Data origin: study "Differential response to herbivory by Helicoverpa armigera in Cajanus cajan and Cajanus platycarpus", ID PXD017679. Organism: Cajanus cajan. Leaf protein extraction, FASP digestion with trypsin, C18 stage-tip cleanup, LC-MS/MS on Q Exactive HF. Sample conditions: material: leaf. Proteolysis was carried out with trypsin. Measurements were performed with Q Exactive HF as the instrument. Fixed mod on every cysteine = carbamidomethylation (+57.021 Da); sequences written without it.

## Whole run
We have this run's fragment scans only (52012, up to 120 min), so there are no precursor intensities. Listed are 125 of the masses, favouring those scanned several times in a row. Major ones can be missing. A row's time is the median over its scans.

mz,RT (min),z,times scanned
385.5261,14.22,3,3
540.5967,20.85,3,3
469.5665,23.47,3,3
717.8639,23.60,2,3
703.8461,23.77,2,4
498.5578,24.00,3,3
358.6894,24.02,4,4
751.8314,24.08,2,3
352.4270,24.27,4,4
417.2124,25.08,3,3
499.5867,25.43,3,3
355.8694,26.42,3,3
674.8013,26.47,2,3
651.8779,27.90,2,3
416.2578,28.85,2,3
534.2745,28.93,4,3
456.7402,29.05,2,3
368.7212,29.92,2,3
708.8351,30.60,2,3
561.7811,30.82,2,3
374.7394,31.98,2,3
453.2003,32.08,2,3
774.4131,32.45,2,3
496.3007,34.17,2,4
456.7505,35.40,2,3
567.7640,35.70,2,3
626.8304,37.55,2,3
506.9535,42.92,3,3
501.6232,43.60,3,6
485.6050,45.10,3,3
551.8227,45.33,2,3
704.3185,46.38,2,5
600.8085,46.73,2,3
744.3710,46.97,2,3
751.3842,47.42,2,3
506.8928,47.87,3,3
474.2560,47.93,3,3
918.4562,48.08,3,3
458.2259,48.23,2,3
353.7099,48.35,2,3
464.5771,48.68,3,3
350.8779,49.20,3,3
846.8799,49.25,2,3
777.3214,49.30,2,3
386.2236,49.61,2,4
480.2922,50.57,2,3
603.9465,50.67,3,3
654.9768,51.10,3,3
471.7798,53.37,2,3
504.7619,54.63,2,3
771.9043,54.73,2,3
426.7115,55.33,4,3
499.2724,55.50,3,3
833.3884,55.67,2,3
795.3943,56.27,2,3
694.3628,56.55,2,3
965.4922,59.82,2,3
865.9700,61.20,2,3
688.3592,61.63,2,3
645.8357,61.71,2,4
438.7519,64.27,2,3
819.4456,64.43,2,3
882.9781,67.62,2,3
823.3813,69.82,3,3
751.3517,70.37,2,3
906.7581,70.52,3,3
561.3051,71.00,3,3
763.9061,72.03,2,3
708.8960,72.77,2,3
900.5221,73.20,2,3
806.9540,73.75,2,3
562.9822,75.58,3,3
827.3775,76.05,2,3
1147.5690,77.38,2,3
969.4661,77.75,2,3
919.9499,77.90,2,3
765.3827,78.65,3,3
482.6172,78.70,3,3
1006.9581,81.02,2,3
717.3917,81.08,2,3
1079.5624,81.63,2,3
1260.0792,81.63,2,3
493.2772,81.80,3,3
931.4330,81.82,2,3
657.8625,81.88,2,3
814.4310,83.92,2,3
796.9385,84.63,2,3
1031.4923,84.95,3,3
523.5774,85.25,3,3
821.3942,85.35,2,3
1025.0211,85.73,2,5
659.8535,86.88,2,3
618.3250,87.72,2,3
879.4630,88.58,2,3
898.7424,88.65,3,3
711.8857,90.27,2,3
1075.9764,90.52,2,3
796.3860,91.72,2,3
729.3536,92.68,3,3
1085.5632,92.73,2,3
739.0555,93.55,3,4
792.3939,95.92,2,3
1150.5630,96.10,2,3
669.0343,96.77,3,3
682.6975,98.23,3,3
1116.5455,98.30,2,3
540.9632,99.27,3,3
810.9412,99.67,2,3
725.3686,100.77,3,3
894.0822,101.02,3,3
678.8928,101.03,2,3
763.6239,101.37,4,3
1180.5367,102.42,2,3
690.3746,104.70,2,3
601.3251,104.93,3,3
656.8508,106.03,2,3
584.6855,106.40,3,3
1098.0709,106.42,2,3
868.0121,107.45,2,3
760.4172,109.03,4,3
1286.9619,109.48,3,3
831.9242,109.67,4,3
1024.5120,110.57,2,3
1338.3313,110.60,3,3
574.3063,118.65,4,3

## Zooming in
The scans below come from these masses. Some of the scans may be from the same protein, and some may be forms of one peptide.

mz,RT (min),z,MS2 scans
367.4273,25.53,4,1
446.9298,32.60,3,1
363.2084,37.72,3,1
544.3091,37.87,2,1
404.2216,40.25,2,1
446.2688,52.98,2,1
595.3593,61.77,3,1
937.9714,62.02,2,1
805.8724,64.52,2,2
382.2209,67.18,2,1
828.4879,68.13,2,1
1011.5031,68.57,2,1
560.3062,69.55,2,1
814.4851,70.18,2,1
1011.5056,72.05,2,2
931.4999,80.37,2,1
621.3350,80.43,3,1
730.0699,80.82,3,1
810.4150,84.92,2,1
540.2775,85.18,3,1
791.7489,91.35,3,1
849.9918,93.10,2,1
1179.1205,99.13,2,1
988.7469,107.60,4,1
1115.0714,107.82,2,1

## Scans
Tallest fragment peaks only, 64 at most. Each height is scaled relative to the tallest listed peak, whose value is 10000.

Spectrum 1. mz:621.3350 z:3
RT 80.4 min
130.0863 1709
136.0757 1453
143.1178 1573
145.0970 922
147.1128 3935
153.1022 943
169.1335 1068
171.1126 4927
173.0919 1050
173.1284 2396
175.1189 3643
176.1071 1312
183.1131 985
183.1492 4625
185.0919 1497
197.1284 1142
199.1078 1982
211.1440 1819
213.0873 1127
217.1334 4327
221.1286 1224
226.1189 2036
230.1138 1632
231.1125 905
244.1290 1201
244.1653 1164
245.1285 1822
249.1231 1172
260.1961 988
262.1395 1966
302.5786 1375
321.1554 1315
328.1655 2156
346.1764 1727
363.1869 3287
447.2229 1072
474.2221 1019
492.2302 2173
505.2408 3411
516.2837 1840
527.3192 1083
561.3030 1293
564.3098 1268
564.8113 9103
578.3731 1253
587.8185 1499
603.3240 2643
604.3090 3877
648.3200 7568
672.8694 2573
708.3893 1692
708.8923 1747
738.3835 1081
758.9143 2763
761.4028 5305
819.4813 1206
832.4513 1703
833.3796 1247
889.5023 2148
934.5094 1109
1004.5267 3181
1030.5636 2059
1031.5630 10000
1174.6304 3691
Match: TPFTAGLGLDKIGVETDK
Posterior probability: 0.99
Marked peaks:
y1-NH3 130.0863
y1 147.1128
a2 171.1126
y3-H2O^2 173.0919
b2 199.1078
int PF-CO 217.1334
int FT-CO 221.1286
int TAG 230.1138
int FT-H2O 231.1125
y2-H2O 244.1290
int PF 245.1285
int FT 249.1231
y2 262.1395
b3-H2O 328.1655
b3 346.1764
y3 363.1869
b4 447.2229
y4-H2O 474.2221
y4 492.2302
y11^2 587.8185
y6 648.3200
y13^2 672.8694
y14^2 708.3893
y14^2+i 708.8923
y15^2 758.9143
y7 761.4028
y16^2 832.4513
y8 889.5023
y9 1004.5267
y11 1174.6304

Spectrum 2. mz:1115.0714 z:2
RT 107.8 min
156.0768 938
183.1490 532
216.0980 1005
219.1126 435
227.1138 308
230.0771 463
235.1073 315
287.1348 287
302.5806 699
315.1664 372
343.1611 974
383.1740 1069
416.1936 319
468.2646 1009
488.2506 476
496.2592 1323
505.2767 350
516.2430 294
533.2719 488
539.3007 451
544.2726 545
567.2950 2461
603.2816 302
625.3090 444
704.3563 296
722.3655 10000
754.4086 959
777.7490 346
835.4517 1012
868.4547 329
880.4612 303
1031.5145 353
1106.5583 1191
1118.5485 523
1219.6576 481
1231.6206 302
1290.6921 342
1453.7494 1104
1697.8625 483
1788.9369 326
Match: FATNVSGVYAIGDVIPGPMLAH
Posterior probability: 0.99
Marked peaks:
y1 156.0768
int TN 216.0980
b2 219.1126
y2 227.1138
int YA 235.1073
int ATN 287.1348
int TNV 315.1664
int PGPM 383.1740
b4-H2O 416.1936
int PGPML 496.2592
a5 505.2767
b5-NH3 516.2430
b5 533.2719
int PGPMLA 567.2950
b6-NH3 603.2816
y6 625.3090
y7 722.3655
y8 835.4517
y11 1106.5583
y12 1219.6576
y13 1290.6921
y14 1453.7494

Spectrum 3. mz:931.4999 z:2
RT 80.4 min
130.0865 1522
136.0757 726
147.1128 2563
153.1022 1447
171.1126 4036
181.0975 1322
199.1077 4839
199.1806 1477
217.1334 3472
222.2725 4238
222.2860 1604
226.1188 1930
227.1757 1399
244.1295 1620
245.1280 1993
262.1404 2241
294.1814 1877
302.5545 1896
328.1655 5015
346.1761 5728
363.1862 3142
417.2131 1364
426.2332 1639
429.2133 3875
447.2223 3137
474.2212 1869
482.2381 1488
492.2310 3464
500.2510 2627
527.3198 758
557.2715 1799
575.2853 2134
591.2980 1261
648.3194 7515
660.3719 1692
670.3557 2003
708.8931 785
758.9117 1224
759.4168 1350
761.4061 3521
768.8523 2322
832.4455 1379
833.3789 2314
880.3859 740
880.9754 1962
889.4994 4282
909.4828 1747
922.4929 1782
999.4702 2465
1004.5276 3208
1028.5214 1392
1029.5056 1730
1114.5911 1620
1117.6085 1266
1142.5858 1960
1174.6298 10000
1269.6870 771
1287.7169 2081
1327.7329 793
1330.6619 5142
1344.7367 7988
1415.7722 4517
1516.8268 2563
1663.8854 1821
The same neutral mass as scan 1, in a different charge state and at about the same time. Shared peaks include scan 1's y4, y6, y7, y8, y9, y11, y15^2 and y16^2.
Match: TPFTAGLGLDKIGVETDK
Posterior probability: 0.99
Marked peaks:
y1-NH3 130.0865
y1 147.1128
a2 171.1126
b2-H2O 181.0975
b2 199.1077
int PF-CO 217.1334
y2-H2O 244.1295
int PF 245.1280
y2 262.1404
b3-H2O 328.1655
b3 346.1761
y3 363.1862
int PFTA 417.2131
b4-H2O 429.2133
b4 447.2223
y4-H2O 474.2212
y4 492.2310
b5-H2O 500.2510
b6-H2O 557.2715
b6 575.2853
y5 591.2980
y6 648.3194
b7-H2O 670.3557
y15^2 758.9117
y15^2+i 759.4168
y7 761.4061
y16^2 832.4455
y17^2 880.9754
y8 889.4994
precursor-H2O^2 922.4929
y9 1004.5276
y10 1117.6085
y11 1174.6298
y12 1287.7169
y13 1344.7367
y14 1415.7722
y15 1516.8268
y16 1663.8854

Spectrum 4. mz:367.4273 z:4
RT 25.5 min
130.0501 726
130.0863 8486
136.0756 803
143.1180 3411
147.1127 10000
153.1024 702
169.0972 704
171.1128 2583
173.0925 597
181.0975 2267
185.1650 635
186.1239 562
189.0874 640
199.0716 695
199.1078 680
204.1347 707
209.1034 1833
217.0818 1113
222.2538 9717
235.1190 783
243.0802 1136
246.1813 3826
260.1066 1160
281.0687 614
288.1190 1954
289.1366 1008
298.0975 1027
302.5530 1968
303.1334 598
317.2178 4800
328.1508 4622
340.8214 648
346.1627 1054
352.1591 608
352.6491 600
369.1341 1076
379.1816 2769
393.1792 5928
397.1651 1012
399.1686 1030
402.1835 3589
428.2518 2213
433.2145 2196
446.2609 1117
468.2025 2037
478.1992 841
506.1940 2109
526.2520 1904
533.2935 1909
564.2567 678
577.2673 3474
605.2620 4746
Match: VCHAHPTMSEAVK
Posterior probability: 0.99
Marked peaks:
y1-NH3 130.0863
int AV-CO 143.1180
y1 147.1127
int AV 171.1128
int PT-H2O 181.0975
int SE-CO 189.0874
int SE-H2O 199.0716
int PT 199.1078
int HA 209.1034
int SE 217.0818
int HP 235.1190
y2 246.1813
b2 260.1066
int SEA 288.1190
int CH 298.0975
b5^2 303.1334
y3 317.2178
int HAH 346.1627
int CHA 369.1341
b7-H2O^2 393.1792
b3 397.1651
b7^2 402.1835
y4-H2O 428.2518
y4 446.2609
b4 468.2025
int CHAH 506.1940
y5 533.2935
a5 577.2673
b5 605.2620

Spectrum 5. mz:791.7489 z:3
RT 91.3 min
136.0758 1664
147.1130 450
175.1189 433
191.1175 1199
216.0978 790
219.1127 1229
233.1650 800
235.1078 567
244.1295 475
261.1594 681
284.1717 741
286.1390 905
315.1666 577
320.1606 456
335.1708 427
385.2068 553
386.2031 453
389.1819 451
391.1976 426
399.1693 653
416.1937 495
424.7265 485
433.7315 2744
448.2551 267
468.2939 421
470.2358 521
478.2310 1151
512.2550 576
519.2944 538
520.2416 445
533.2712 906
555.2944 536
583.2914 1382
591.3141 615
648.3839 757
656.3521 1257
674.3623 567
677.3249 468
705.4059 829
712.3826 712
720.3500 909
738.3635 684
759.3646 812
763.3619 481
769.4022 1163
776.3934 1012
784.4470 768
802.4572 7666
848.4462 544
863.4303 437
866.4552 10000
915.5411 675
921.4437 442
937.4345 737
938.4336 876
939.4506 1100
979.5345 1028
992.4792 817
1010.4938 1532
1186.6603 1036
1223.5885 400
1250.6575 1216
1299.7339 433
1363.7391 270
Against scan 2, the neutral mass is about 144.10 Da heavier. Shared peaks include that scan's b2 and b5. Shifted by that mass: that scan's y6 to 769.4022 (y7 here), y7 to 866.4552 (y8 here), y8 to 979.5345 (y9 here), y11 to 1250.6575 (y12 here), y12 to 1363.7391 (y13 here).
Match: FATNVSGVYAIGDVIPGPM(ox)LAHK
Posterior probability: 0.99
Marked peaks:
imm(Y) 136.0758
y1 147.1130
a2 191.1175
int TN 216.0978
b2 219.1127
int YA 235.1078
int VSG 244.1295
y2 284.1717
int IGD 286.1390
int TNV 315.1666
b3 320.1606
y7^2 385.2068
int ATNV 386.2031
int GVYA 391.1976
int PGPM(ox) 399.1693
b4-H2O 416.1937
y8^2 433.7315
y4 468.2939
int PGPM(ox)L 512.2550
b5 533.2712
int PGPM(ox)LA 583.2914
y6-CH4SO 648.3839
b7 677.3249
y7-CH4SO 705.4059
y6 712.3826
b8-NH3 759.3646
y7 769.4022
b8 776.3934
y8-CH4SO 802.4572
y8 866.4552
y9-CH4SO 915.5411
b9-H2O 921.4437
b9 939.4506
y9 979.5345
b10-H2O 992.4792
b10 1010.4938
y12-CH4SO 1186.6603
y12 1250.6575
y13-CH4SO 1299.7339
y13 1363.7391

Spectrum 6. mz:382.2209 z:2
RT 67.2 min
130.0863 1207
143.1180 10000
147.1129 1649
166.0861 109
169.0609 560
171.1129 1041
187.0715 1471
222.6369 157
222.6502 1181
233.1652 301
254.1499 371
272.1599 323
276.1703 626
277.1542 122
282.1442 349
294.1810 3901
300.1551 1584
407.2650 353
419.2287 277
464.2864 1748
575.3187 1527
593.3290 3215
Match: GIEGLFK
Posterior probability: 0.98
Marked peaks:
y1-NH3 130.0863
a2 143.1180
y1 147.1129
int EG-H2O 169.0609
b2 171.1129
int EG 187.0715
a3 272.1599
y2-H2O 276.1703
y2-NH3 277.1542
b3-H2O 282.1442
y2 294.1810
b3 300.1551
y3 407.2650
y4 464.2864
y5-H2O 575.3187
y5 593.3290

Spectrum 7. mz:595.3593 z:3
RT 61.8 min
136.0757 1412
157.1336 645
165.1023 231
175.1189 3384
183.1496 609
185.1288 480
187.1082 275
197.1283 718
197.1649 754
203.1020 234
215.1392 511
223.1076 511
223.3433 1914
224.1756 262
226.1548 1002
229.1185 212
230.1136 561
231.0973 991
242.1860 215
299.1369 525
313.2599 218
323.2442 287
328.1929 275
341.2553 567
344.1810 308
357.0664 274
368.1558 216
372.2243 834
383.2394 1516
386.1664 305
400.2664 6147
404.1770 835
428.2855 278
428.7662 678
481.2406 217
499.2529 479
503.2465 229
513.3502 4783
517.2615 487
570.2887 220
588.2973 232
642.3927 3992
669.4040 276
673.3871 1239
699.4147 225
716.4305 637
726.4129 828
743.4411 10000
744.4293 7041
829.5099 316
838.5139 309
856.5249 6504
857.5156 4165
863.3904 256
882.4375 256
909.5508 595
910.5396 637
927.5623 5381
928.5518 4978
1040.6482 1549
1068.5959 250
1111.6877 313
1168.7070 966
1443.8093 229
Match: KIVSSTGALALTEIPKR
Posterior probability: 0.99
Marked peaks:
int AL-CO 157.1336
y1 175.1189
int AL 185.1288
int VS 187.1082
int LT-H2O 197.1283
int TE-CO 203.1020
int LT 215.1392
b2-H2O 224.1756
int PK 226.1548
int TGA 230.1136
int TE 231.0973
b2 242.1860
a3 313.2599
b3-H2O 323.2442
b7-H2O^2 328.1929
b3 341.2553
int LTE 344.1810
y6^2 372.2243
y3-NH3 383.2394
y3 400.2664
b4 428.2855
y7^2 428.7662
y4 513.3502
y5 642.3927
b7 673.3871
a8 716.4305
b8-H2O 726.4129
y6 743.4411
b8 744.4293
a9 829.5099
y7-H2O 838.5139
y7 856.5249
b9 857.5156
y8-H2O 909.5508
b10-H2O 910.5396
y8 927.5623
b10 928.5518
y9 1040.6482
y10 1111.6877
y11 1168.7070
y14 1443.8093

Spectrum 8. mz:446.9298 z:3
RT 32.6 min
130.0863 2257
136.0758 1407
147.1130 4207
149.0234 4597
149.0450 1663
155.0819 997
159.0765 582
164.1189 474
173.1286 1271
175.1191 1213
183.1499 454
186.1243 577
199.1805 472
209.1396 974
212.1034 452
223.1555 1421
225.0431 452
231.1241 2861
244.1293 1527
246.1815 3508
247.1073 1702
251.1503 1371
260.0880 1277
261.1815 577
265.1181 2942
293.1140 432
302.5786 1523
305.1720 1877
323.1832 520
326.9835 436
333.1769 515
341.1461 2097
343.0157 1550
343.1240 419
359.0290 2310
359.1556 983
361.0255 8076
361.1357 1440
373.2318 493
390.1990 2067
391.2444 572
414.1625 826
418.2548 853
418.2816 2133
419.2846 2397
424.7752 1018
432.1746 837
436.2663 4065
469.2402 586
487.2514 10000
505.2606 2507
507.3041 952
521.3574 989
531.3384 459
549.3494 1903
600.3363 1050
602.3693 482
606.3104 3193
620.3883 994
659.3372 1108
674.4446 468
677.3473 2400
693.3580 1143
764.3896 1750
Match: GKHIIIATGSDVK
Posterior probability: 0.99
Marked peaks:
y1-NH3 130.0863
y1 147.1130
b2 186.1243
y5-H2O^2 244.1293
y2 246.1815
int GSD 260.0880
b3-H2O 305.1720
b3 323.1832
int GSDV 359.1556
int TGSD 361.1357
b4-H2O 418.2548
b4 436.2663
y5-H2O 487.2514
y5 505.2606
a5 521.3574
b5-H2O 531.3384
b5 549.3494
y6 606.3104
y7-H2O 659.3372
y7 677.3473

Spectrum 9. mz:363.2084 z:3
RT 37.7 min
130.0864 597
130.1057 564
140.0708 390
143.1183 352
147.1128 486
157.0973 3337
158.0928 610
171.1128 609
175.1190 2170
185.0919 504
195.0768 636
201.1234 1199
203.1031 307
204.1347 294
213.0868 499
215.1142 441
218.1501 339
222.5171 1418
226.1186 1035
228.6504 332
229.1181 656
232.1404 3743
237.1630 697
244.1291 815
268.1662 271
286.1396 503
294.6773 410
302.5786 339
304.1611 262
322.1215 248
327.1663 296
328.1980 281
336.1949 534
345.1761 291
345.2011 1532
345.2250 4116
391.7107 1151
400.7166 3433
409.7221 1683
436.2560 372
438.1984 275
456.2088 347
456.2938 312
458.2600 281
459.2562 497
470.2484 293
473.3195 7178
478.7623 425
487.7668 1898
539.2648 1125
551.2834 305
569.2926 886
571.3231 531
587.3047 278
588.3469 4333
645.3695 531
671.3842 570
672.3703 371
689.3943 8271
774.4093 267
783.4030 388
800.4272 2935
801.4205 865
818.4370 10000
Match: unidentified

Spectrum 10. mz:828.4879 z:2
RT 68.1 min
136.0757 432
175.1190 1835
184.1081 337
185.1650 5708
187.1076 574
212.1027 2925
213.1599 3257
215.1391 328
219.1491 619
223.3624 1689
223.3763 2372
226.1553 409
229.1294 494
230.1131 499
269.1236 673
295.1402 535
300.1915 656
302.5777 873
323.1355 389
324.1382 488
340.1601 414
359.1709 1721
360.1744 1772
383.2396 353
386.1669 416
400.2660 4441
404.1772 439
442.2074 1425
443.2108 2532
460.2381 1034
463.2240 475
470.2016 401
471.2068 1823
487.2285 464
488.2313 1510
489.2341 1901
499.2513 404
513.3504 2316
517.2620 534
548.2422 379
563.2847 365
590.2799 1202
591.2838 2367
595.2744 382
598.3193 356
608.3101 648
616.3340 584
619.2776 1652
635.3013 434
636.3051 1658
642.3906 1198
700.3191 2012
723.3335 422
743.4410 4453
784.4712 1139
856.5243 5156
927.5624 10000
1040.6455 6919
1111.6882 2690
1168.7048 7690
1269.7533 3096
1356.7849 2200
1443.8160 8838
Relative to scan 7, the neutral mass is about 128.09 Da lighter. Shared peaks include that scan's y5, y6, y7, y8, y9, y10, y11 and y14. Shifted by that mass: that scan's b3 to 213.1599 (b2 here), b4 to 300.1915 (b3 here), b8 to 616.3340 (b7 here).
Match: IVSSTGALALTEIPKR
Posterior probability: 0.99
Marked peaks:
y1 175.1190
a2 185.1650
int VS 187.1076
int TGA-H2O 212.1027
b2 213.1599
int LT 215.1391
int PK 226.1553
int TGA 230.1131
b3 300.1915
y3-NH3 383.2396
y3 400.2660
y4 513.3504
b7-H2O 598.3193
b7 616.3340
y5 642.3906
y6 743.4410
y7 856.5243
y8 927.5624
y9 1040.6455
y10 1111.6882
y11 1168.7048
y12 1269.7533
y13 1356.7849
y14 1443.8160

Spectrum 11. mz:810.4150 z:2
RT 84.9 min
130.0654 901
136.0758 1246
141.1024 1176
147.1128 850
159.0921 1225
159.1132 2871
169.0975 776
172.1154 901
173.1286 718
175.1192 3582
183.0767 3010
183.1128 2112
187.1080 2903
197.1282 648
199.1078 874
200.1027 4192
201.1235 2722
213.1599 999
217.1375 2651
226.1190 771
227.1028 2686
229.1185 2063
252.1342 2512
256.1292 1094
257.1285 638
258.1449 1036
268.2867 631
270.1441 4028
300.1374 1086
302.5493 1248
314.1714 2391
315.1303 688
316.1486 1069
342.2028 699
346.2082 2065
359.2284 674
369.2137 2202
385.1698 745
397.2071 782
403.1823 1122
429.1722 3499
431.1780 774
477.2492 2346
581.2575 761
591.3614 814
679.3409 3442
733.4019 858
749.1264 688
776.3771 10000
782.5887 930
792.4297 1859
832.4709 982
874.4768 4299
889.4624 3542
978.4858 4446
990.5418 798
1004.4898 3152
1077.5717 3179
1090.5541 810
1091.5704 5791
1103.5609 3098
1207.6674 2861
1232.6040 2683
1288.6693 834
Match: LSSVEVDLPAMMAQK as its M+1 isotope
Posterior probability: 0.99
Marked peaks:
y1 147.1128
a2 173.1286
b2-H2O 183.1128
b2 201.1235
y2-NH3 258.1449
b3-H2O 270.1441
int PAM 300.1374
int SVE 316.1486
y3 346.2082
b4-H2O 369.2137
int DLPA 397.2071
int SSVE 403.1823
int PAMM 431.1780
y4 477.2492
y7 776.3771
y8 889.4624
y9 1004.4898
y10 1103.5609
y11 1232.6040

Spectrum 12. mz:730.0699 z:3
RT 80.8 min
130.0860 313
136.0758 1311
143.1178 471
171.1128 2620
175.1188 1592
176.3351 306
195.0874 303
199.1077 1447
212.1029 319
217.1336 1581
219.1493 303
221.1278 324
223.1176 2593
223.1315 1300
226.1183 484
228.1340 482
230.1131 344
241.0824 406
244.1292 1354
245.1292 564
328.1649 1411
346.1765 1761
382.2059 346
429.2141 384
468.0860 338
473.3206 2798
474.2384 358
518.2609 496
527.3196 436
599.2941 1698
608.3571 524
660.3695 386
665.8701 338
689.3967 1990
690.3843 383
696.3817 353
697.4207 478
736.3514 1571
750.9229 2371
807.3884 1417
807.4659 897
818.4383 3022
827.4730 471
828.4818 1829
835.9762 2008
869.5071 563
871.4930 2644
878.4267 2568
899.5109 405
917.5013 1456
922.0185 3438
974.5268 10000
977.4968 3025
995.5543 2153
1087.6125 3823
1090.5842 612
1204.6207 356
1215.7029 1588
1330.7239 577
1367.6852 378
Relative to scan 3, this peptide measures about 326.20 Da heavier. Shared peaks include that scan's b2 and b3. Moved by the same mass: that scan's y1 to 473.3206 (y4 here), y3 to 689.3967 (y6 here), y4 to 818.4383 (y7 here), y5 to 917.5013 (y8 here), y6 to 974.5268 (y9 here).
Match: TPFTAGLGLDKIGVETDK(me)VGR
Posterior probability: 0.70
Other candidates: TPFTAGLGLDKIGVETD(me)KVGR - 0.10
Same sequence; the site is what is uncertain.
Marked peaks under the best match:
a2 171.1128
y1 175.1188
b2 199.1077
int TAG-H2O 212.1029
int PF-CO 217.1336
int GLG 228.1340
int TAG 230.1131
int DK 244.1292
int PF 245.1292
b3-H2O 328.1649
b3 346.1765
b4-H2O 429.2141
y4 473.3206
int PFTAG 474.2384
b5 518.2609
y11^2 608.3571
y12^2 665.8701
y6 689.3967
y14^2 750.9229
y15^2 807.4659
y7 818.4383
y16^2 835.9762
y17^2 871.4930
y8 917.5013
y18^2 922.0185
y9 974.5268
y19^2 995.5543
y10 1087.6125
y11 1215.7029
y12 1330.7239

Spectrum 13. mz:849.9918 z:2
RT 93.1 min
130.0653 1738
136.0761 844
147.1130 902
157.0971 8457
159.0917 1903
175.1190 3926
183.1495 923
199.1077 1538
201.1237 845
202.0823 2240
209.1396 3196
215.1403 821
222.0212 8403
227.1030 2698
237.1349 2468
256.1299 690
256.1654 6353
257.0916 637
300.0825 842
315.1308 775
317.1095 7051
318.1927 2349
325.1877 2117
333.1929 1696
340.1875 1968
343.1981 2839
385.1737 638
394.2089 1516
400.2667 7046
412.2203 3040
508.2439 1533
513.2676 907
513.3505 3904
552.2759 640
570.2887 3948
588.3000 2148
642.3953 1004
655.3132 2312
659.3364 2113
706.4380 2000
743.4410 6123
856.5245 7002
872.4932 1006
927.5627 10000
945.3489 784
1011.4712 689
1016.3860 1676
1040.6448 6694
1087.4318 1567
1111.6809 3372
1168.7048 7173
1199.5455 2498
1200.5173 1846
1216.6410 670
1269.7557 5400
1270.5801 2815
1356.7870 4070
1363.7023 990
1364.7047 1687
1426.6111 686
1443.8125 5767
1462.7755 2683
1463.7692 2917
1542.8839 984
Compared with scan 10, the neutral mass is about 43.01 Da heavier. Recurring here: scan 10's y7, y8, y9, y10, y11, y12, y13 and y14. Moved by the same mass: scan 10's b2 to 256.1654, b3 to 343.1981, b7 to 659.3364.
Match: (carb)-IVSSTGALALTEIPKR
Posterior probability: 0.90
Marked peaks:
b1 157.0971
y1 175.1190
int LT 215.1403
b2 256.1654
b3-H2O 325.1877
int EIP 340.1875
b3 343.1981
y3 400.2667
b4-H2O 412.2203
b5-H2O 513.2676
y4 513.3505
b6-H2O 570.2887
b6 588.3000
y5 642.3953
b7 659.3364
y6 743.4410
y7 856.5245
y8 927.5627
y9 1040.6448
y10 1111.6809
y11 1168.7048
y12 1269.7557
y13 1356.7870
y14 1443.8125
y15 1542.8839

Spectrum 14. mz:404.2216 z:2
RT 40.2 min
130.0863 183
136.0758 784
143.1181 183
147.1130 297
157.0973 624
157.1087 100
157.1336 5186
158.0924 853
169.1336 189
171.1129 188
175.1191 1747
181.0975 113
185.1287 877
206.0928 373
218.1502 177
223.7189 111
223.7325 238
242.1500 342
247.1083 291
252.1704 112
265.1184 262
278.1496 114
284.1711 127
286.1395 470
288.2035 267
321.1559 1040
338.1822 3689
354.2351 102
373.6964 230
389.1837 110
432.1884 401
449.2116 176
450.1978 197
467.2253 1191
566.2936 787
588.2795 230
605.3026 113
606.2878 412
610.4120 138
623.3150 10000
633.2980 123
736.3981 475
Match: ALGVEYR
Posterior probability: 0.99
Marked peaks:
imm(Y) 136.0758
int LG-CO 143.1181
int GV 157.0973
y1-H2O 157.1087
a2 157.1336
y1-NH3 158.0924
int LG 171.1129
y1 175.1191
b2 185.1287
b3 242.1500
int GVE 286.1395
y2-NH3 321.1559
y2 338.1822
y3-H2O 449.2116
y3-NH3 450.1978
y3 467.2253
y4 566.2936
y5-H2O 605.3026
y5-NH3 606.2878
y5 623.3150
y6 736.3981

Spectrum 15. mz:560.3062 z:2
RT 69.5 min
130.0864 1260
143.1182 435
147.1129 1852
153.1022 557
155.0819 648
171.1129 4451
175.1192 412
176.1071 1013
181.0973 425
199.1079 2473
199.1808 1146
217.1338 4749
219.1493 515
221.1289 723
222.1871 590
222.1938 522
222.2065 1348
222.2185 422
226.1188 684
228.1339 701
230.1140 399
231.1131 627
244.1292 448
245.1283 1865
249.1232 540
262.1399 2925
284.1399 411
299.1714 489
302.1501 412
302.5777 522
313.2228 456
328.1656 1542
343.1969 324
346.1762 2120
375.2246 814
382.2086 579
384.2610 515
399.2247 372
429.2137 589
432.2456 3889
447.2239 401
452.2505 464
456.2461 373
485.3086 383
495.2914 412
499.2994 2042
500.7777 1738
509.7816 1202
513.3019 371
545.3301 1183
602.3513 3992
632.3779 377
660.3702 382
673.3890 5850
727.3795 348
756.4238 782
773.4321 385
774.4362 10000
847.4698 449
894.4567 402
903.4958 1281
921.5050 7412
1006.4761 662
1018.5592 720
Relative to scan 1, the neutral mass is about 742.39 Da lighter. Recurring here: that scan's b2, b3, b4, y1 and y2. Moved by the same mass: that scan's y11 to 432.2456 (y4 here).
Match: TPFTAGLGLDK
Posterior probability: 0.99
Marked peaks:
y1-NH3 130.0864
y1 147.1129
a2 171.1129
b2-H2O 181.0973
b2 199.1079
int PF-CO 217.1338
int FT-CO 221.1289
int GLG 228.1339
int TAG 230.1140
int FT-H2O 231.1131
y2-H2O 244.1292
int PF 245.1283
int FT 249.1232
y2 262.1399
int AGLG 299.1714
b3-H2O 328.1656
int TAGL 343.1969
b3 346.1762
y3 375.2246
int LGLD 399.2247
b4-H2O 429.2137
y4 432.2456
b4 447.2239
y9-H2O^2 452.2505
y10-H2O^2 500.7777
y10^2 509.7816
y5 545.3301
y6 602.3513
y7 673.3890
b8-H2O 727.3795
y8-H2O 756.4238
y8 774.4362
y9-H2O 903.4958
y9 921.5050
y10 1018.5592

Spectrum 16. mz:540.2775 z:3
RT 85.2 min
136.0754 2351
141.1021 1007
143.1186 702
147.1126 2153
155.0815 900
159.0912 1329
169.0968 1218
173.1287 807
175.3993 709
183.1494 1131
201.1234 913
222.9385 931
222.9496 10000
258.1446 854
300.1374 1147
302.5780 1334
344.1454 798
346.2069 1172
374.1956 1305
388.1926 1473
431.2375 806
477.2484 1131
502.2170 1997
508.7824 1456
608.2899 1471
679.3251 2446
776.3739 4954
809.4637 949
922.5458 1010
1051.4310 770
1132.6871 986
Match: LSSVEVDLPAMMAQK
Posterior probability: 0.99
Marked peaks:
y1 147.1126
a2 173.1287
b2 201.1234
y2-NH3 258.1446
int PAM 300.1374
int EVD 344.1454
y3 346.2069
y4 477.2484
int PAMMA 502.2170
y5 608.2899
y6 679.3251
y7 776.3739

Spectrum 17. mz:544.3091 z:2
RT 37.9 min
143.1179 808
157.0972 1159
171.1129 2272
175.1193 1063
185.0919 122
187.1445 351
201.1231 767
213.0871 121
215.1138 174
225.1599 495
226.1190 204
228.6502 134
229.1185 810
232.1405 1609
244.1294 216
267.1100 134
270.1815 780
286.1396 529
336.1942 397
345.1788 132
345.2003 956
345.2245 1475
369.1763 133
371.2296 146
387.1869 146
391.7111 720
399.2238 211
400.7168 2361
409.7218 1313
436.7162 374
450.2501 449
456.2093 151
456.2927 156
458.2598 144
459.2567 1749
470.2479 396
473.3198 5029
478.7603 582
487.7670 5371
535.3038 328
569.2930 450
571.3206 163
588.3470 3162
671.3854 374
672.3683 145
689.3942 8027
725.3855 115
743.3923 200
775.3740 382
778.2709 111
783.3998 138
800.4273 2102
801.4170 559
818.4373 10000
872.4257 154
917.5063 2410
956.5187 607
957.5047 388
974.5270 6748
Match: unidentified

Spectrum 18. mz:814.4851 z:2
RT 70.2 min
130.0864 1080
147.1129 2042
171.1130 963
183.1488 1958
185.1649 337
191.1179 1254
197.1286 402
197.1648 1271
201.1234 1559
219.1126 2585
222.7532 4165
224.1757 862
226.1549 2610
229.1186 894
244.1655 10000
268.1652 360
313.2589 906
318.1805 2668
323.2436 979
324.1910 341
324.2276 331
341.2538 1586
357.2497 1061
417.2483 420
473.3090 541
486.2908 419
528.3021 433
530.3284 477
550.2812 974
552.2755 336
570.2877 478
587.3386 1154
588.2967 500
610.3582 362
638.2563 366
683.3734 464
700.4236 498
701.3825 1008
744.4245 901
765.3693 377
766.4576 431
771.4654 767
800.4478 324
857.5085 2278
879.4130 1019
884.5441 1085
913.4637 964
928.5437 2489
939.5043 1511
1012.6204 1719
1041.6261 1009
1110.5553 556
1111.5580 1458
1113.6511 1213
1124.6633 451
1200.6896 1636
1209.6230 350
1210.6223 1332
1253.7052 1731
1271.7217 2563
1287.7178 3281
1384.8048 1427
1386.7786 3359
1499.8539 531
Relative to scan 7, the neutral mass is about 156.10 Da lighter. Recurring here: that scan's b3, b8, b9 and b10. Moved by the same mass: that scan's y3 to 244.1655 (y2 here), y4 to 357.2497 (y3 here), y5 to 486.2908 (y4 here), y6 to 587.3386 (y5 here), y7 to 700.4236 (y6 here).
Match: KIVSSTGALALTEIPK
Posterior probability: 0.99
Marked peaks:
y1-NH3 130.0864
y1 147.1129
b2-H2O 224.1757
y2-H2O 226.1549
y2 244.1655
a3 313.2589
b3-H2O 323.2436
b3-NH3 324.2276
b3 341.2538
y3 357.2497
y4 486.2908
y5 587.3386
y6 700.4236
b8 744.4245
y7 771.4654
b9 857.5085
y8 884.5441
b10 928.5437
b11 1041.6261
y11 1113.6511
b12-H2O 1124.6633
y12 1200.6896
b13-H2O 1253.7052
b13 1271.7217
y13 1287.7178
b14 1384.8048
y14 1386.7786
y15 1499.8539

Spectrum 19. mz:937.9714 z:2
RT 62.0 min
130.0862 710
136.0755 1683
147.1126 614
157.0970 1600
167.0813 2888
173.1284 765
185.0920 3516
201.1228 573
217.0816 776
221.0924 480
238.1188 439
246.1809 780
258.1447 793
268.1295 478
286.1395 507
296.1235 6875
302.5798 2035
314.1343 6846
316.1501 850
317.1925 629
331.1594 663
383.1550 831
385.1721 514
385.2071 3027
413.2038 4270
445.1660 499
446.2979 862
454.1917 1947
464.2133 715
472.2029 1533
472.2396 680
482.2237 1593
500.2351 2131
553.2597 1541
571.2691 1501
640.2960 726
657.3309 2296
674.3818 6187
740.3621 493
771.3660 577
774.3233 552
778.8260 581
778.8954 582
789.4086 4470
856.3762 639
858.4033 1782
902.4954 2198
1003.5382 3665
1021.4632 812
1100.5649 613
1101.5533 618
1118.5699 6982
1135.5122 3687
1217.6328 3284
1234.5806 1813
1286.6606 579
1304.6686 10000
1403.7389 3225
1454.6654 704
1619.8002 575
Match: ASPSEVSVDTIDGGNTVVK
Posterior probability: 0.99
Marked peaks:
y1-NH3 130.0862
y1 147.1126
int SP-CO 157.0970
int SP-H2O 167.0813
int TV-CO 173.1284
int SP 185.0920
int TV 201.1228
int SE 217.0816
b3-H2O 238.1188
y2 246.1809
int IDG 286.1395
int PSE-H2O 296.1235
int PSE 314.1343
int SEV 316.1501
int PSEV 413.2038
y4 446.2979
b5-H2O 454.1917
b5 472.2029
int PSEVS 500.2351
b6-H2O 553.2597
b6 571.2691
b7-H2O 640.2960
y7 674.3818
y8 789.4086
y9 902.4954
y10 1003.5382
y11-H2O 1100.5649
y11-NH3 1101.5533
y11 1118.5699
y12 1217.6328
y13-H2O 1286.6606
y13 1304.6686
y14 1403.7389
y16 1619.8002

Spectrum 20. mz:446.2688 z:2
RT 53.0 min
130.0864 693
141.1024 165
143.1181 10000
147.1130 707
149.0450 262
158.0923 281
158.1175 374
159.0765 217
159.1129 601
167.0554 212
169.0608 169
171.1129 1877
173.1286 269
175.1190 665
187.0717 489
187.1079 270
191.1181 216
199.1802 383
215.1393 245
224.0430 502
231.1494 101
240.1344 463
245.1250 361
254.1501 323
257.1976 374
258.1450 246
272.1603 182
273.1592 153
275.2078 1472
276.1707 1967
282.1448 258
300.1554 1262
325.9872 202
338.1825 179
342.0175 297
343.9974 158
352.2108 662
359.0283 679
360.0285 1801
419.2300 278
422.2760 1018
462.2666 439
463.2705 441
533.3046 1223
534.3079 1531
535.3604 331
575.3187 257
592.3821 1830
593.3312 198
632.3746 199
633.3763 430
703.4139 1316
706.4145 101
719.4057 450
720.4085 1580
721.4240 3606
Relative to scan 6, this peptide measures about 128.10 Da heavier. Shared peaks include that scan's b2, b3 and y1. Shifted by that mass: that scan's y2 to 422.2760 (y3 here), y3 to 535.3604 (y4 here), y4 to 592.3821 (y5 here), y5 to 721.4240 (y6 here).
Match: GIEGLFKK
Posterior probability: 0.99
Marked peaks:
y1-NH3 130.0864
a2 143.1181
y1 147.1130
int EG-CO 159.0765
int EG-H2O 169.0608
b2 171.1129
int EG 187.0717
y2-H2O 257.1976
a3 272.1603
y2 275.2078
int FK 276.1707
b3-H2O 282.1448
b3 300.1554
y6-H2O^2 352.2108
y3 422.2760
y4 535.3604
y5 592.3821
y6-H2O 703.4139
y6 721.4240
Likely interfering peptide: GLSVASLSR/2 at m/z 445.26, with y1 175.1190, b3 258.1450, y4 462.2666, y5 533.3046, y6 632.3746, y7 719.4057

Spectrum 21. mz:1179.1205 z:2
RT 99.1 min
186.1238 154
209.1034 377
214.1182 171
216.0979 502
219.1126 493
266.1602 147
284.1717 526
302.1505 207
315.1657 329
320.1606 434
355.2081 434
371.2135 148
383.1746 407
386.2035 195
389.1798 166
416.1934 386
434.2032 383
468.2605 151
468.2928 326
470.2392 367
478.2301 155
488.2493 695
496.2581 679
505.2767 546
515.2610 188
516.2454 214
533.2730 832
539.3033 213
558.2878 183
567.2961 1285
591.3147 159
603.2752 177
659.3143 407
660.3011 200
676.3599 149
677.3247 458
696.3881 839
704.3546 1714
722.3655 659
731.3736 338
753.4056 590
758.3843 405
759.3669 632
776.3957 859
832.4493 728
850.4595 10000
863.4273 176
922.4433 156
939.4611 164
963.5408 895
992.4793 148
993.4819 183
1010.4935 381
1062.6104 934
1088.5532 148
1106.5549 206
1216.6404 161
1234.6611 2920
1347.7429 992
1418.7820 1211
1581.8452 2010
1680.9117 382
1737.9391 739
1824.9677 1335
Relative to scan 5, the neutral mass is about 16.00 Da lighter. Recurring here: that scan's b3, b5, b7, b8, b9, b10, y2 and y4. Shifted by that mass: scan 5's y6 to 696.3881, y7 to 753.4056, y8 to 850.4595, y9 to 963.5408, y12 to 1234.6611.
Match: FATNVSGVYAIGDVIPGPMLAHK
Posterior probability: 0.99
Marked peaks:
int NV-CO 186.1238
int AH 209.1034
int NV 214.1182
int TN 216.0979
b2 219.1126
y2-H2O 266.1602
y2 284.1717
b3-H2O 302.1505
int TNV 315.1657
b3 320.1606
y3 355.2081
int PGPM 383.1746
int ATNV 386.2035
b4-H2O 416.1934
b4 434.2032
y4 468.2928
int PGPML 496.2581
a5 505.2767
b5-H2O 515.2610
b5-NH3 516.2454
b5 533.2730
int PGPMLA 567.2961
b6-NH3 603.2752
b7-H2O 659.3143
b7-NH3 660.3011
b7 677.3247
y6 696.3881
y7 753.4056
b8-H2O 758.3843
b8-NH3 759.3669
b8 776.3957
y16-NH3^2 832.4493
y8 850.4595
b9 939.4611
y9 963.5408
b10-H2O 992.4793
b10-H2O+i 993.4819
b10 1010.4935
y10 1062.6104
b11-NH3 1106.5549
y12-H2O 1216.6404
y12 1234.6611
y13 1347.7429
y14 1418.7820
y15 1581.8452
y16 1680.9117
y17 1737.9391
y18 1824.9677

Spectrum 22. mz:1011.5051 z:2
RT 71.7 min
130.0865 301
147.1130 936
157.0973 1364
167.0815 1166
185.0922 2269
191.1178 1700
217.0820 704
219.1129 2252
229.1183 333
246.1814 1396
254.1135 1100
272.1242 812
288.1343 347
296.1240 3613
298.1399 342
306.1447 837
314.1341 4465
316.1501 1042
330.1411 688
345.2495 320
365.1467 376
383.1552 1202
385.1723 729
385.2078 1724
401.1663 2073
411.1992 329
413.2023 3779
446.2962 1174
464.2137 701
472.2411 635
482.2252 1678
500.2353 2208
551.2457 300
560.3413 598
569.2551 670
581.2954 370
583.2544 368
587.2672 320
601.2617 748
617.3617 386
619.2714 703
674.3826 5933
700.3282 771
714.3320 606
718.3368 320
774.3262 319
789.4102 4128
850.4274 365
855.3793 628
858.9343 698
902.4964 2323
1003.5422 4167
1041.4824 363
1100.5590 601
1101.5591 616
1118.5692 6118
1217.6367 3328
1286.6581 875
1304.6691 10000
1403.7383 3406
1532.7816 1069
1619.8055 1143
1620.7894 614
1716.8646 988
Relative to scan 19, the neutral mass is about 147.07 Da heavier. The peaks in common include scan 19's y8, y9, y10, y11, y12, y13, y14 and y16. Shifted by that mass: scan 19's b5 to 619.2714 (b6 here), b6 to 718.3368 (b7 here).
Match: FASPSEVSVDTIDGGNTVVK
Posterior probability: 0.99
Marked peaks:
y1-NH3 130.0865
y1 147.1130
int SP-CO 157.0973
int SP-H2O 167.0815
int SP 185.0922
a2 191.1178
int SE 217.0820
b2 219.1129
int EV 229.1183
y2 246.1814
int SPS-H2O 254.1135
int SPS 272.1242
b3-H2O 288.1343
int PSE-H2O 296.1240
int SEV-H2O 298.1399
b3 306.1447
int PSE 314.1341
int SEV 316.1501
int GGNT 330.1411
y3 345.2495
int SPSE 401.1663
int PSEV 413.2023
y4 446.2962
int PSEVS 500.2353
y5 560.3413
b6-H2O 601.2617
y6 617.3617
b6 619.2714
y7 674.3826
b7-H2O 700.3282
b7 718.3368
y8 789.4102
y17-NH3^2 850.4274
y17^2 858.9343
y9 902.4964
y10 1003.5422
y11-H2O 1100.5590
y11-H2O+i 1101.5591
y11 1118.5692
y12 1217.6367
y13-H2O 1286.6581
y13 1304.6691
y14 1403.7383
y15 1532.7816
y16 1619.8055
y17 1716.8646

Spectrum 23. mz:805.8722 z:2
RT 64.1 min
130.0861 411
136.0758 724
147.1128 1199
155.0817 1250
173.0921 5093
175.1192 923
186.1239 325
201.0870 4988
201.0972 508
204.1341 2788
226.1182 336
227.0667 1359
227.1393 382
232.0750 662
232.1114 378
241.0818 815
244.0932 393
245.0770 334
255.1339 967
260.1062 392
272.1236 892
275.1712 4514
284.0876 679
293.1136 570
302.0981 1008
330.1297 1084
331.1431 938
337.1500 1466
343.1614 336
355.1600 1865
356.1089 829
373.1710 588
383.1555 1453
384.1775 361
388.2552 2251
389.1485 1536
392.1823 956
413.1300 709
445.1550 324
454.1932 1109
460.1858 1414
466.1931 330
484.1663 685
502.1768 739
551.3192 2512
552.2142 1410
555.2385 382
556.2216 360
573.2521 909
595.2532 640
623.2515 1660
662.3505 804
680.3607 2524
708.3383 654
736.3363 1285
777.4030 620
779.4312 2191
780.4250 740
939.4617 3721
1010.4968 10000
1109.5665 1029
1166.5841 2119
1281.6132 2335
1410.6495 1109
Match: AEEDGVACVEYIAGK
Posterior probability: 0.99
Marked peaks:
y1-NH3 130.0861
imm(Y) 136.0758
y1 147.1128
a2 173.0921
y2-H2O 186.1239
b2 201.0870
y2 204.1341
int ED-H2O 227.0667
int AC 232.0750
int CV-CO 232.1114
int ED 245.0770
int CV 260.1062
int DGV 272.1236
y3 275.1712
int EDG-H2O 284.0876
int EY 293.1136
int EDG 302.0981
b3 330.1297
int VAC 331.1431
int DGVA 343.1614
y4 388.2552
int CVE 389.1485
int VEY 392.1823
b4 445.1550
int ACVE 460.1858
b5-H2O 484.1663
b5 502.1768
y5 551.3192
int CVEY 552.2142
y6-H2O 662.3505
y6 680.3607
y7 779.4312
y8 939.4617
y9 1010.4968
y10 1109.5665
y11 1166.5841
y12 1281.6132
y13 1410.6495

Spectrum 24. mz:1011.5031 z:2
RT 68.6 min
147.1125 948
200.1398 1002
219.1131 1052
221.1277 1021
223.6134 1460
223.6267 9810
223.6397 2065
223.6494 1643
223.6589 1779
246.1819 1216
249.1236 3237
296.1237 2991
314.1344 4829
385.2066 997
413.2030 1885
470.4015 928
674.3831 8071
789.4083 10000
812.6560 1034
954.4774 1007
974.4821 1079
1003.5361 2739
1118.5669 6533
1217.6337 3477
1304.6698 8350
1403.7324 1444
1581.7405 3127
Same precursor as scan 22, but 3 min earlier. The peaks in common include that scan's y2, y7, y8, y10, y11, y12, y13 and y14.
Match: FASPSEVSVDTIDGGNTVVK
Posterior probability: 0.99
Marked peaks:
y1 147.1125
b2 219.1131
y2 246.1819
int PSE-H2O 296.1237
int PSE 314.1344
int PSEV 413.2030
y7 674.3831
y8 789.4083
y10 1003.5361
y11 1118.5669
y12 1217.6337
y13 1304.6698
y14 1403.7324

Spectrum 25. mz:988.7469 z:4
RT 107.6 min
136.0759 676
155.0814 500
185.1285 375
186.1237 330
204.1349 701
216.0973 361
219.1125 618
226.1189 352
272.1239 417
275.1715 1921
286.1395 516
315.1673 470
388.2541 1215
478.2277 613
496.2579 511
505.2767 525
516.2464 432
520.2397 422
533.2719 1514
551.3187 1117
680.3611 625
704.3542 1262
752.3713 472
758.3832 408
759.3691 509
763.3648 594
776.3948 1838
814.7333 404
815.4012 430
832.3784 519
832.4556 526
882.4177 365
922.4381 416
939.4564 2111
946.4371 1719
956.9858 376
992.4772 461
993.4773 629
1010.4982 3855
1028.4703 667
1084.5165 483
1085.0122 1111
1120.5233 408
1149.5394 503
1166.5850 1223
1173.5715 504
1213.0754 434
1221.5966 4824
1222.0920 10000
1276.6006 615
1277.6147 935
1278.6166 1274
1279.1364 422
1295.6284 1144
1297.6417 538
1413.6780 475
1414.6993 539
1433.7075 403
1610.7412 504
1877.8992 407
Match: FATNVSGVYAIGDVIPGPMLAHKAEEDGVACVEYIAGK as its M+3 isotope
Posterior probability: 0.90
Marked peaks:
imm(Y) 136.0759
int PG 155.0814
int AI 185.1285
y2-H2O 186.1237
y2 204.1349
int TN 216.0973
b2 219.1125
int GDV 272.1239
y3 275.1715
int IGD 286.1395
int TNV 315.1673
y4 388.2541
int PGPML 496.2579
a5 505.2767
b5-NH3 516.2464
b5 533.2719
y5 551.3187
y6 680.3611
b8-H2O 758.3832
b8-NH3 759.3691
y21^3 763.3648
b8 776.3948
y23^3 814.7333
b9-NH3 922.4381
b9 939.4564
b10-H2O 992.4772
b10-NH3 993.4773
b10 1010.4982
y11 1166.5850
y23-NH3^2 1213.0754
y23^2 1221.5966
y23^2+i 1222.0920
b13-H2O 1277.6147
b13-NH3 1278.6166
b13 1295.6284
y27^2 1413.6780
y15 1610.7412

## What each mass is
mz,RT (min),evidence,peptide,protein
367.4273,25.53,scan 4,VCHAHPTMSEAVK,dihydrolipoyl dehydrogenase (A0A151SCV7)
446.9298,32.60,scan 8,GKHIIIATGSDVK,dihydrolipoyl dehydrogenase (A0A151SCV7)
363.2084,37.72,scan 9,unknown,-
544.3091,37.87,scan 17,unknown,-
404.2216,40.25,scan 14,ALGVEYR,dihydrolipoyl dehydrogenase (A0A151SCV7)
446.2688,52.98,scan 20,GIEGLFKK,dihydrolipoyl dehydrogenase (A0A151SCV7)
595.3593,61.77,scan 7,KIVSSTGALALTEIPKR,dihydrolipoyl dehydrogenase (A0A151SCV7)
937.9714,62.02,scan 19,ASPSEVSVDTIDGGNTVVK,dihydrolipoyl dehydrogenase (A0A151SCV7)
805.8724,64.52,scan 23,AEEDGVACVEYIAGK,dihydrolipoyl dehydrogenase (A0A151SCV7)
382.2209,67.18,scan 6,GIEGLFK,dihydrolipoyl dehydrogenase (A0A151SCV7)
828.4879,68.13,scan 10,IVSSTGALALTEIPKR,dihydrolipoyl dehydrogenase (A0A151SCV7)
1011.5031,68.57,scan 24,FASPSEVSVDTIDGGNTVVK,dihydrolipoyl dehydrogenase (A0A151SCV7)
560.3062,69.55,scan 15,TPFTAGLGLDK,dihydrolipoyl dehydrogenase (A0A151SCV7)
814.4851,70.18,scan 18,KIVSSTGALALTEIPK,dihydrolipoyl dehydrogenase (A0A151SCV7)
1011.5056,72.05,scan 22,FASPSEVSVDTIDGGNTVVK,dihydrolipoyl dehydrogenase (A0A151SCV7)
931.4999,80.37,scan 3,TPFTAGLGLDKIGVETDK,dihydrolipoyl dehydrogenase (A0A151SCV7)
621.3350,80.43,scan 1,TPFTAGLGLDKIGVETDK,dihydrolipoyl dehydrogenase (A0A151SCV7)
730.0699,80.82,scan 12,TPFTAGLGLDKIGVETDK(me)VGR (site uncertain),dihydrolipoyl dehydrogenase (A0A151SCV7)
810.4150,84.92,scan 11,LSSVEVDLPAMMAQK as its M+1 isotope,dihydrolipoyl dehydrogenase (A0A151SCV7)
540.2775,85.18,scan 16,LSSVEVDLPAMMAQK,dihydrolipoyl dehydrogenase (A0A151SCV7)
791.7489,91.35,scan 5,FATNVSGVYAIGDVIPGPM(ox)LAHK,dihydrolipoyl dehydrogenase (A0A151SCV7)
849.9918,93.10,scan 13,(carb)-IVSSTGALALTEIPKR,dihydrolipoyl dehydrogenase (A0A151SCV7)
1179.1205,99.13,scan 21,FATNVSGVYAIGDVIPGPMLAHK,dihydrolipoyl dehydrogenase (A0A151SCV7)
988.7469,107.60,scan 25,FATNVSGVYAIGDVIPGPMLAHKAEEDGVACVEYIAGK as its M+3 isotope,dihydrolipoyl dehydrogenase (A0A151SCV7)
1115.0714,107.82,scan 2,FATNVSGVYAIGDVIPGPMLAH,dihydrolipoyl dehydrogenase (A0A151SCV7)

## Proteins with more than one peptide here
- Scans 1, 2, 3, 4, 5, 6, 7, 8, 10, 11, 12, 13, 14, 15, 16, 18, 19, 20, 21, 22, 23, 24 and 25: 18 peptides of dihydrolipoyl dehydrogenase (KK1_025543, A0A151SCV7). These scans cover residues 107-121, 131-138, 150-182, 193-209, 308-328, 335-372, 403-409 and 475-487 of its 500 residues.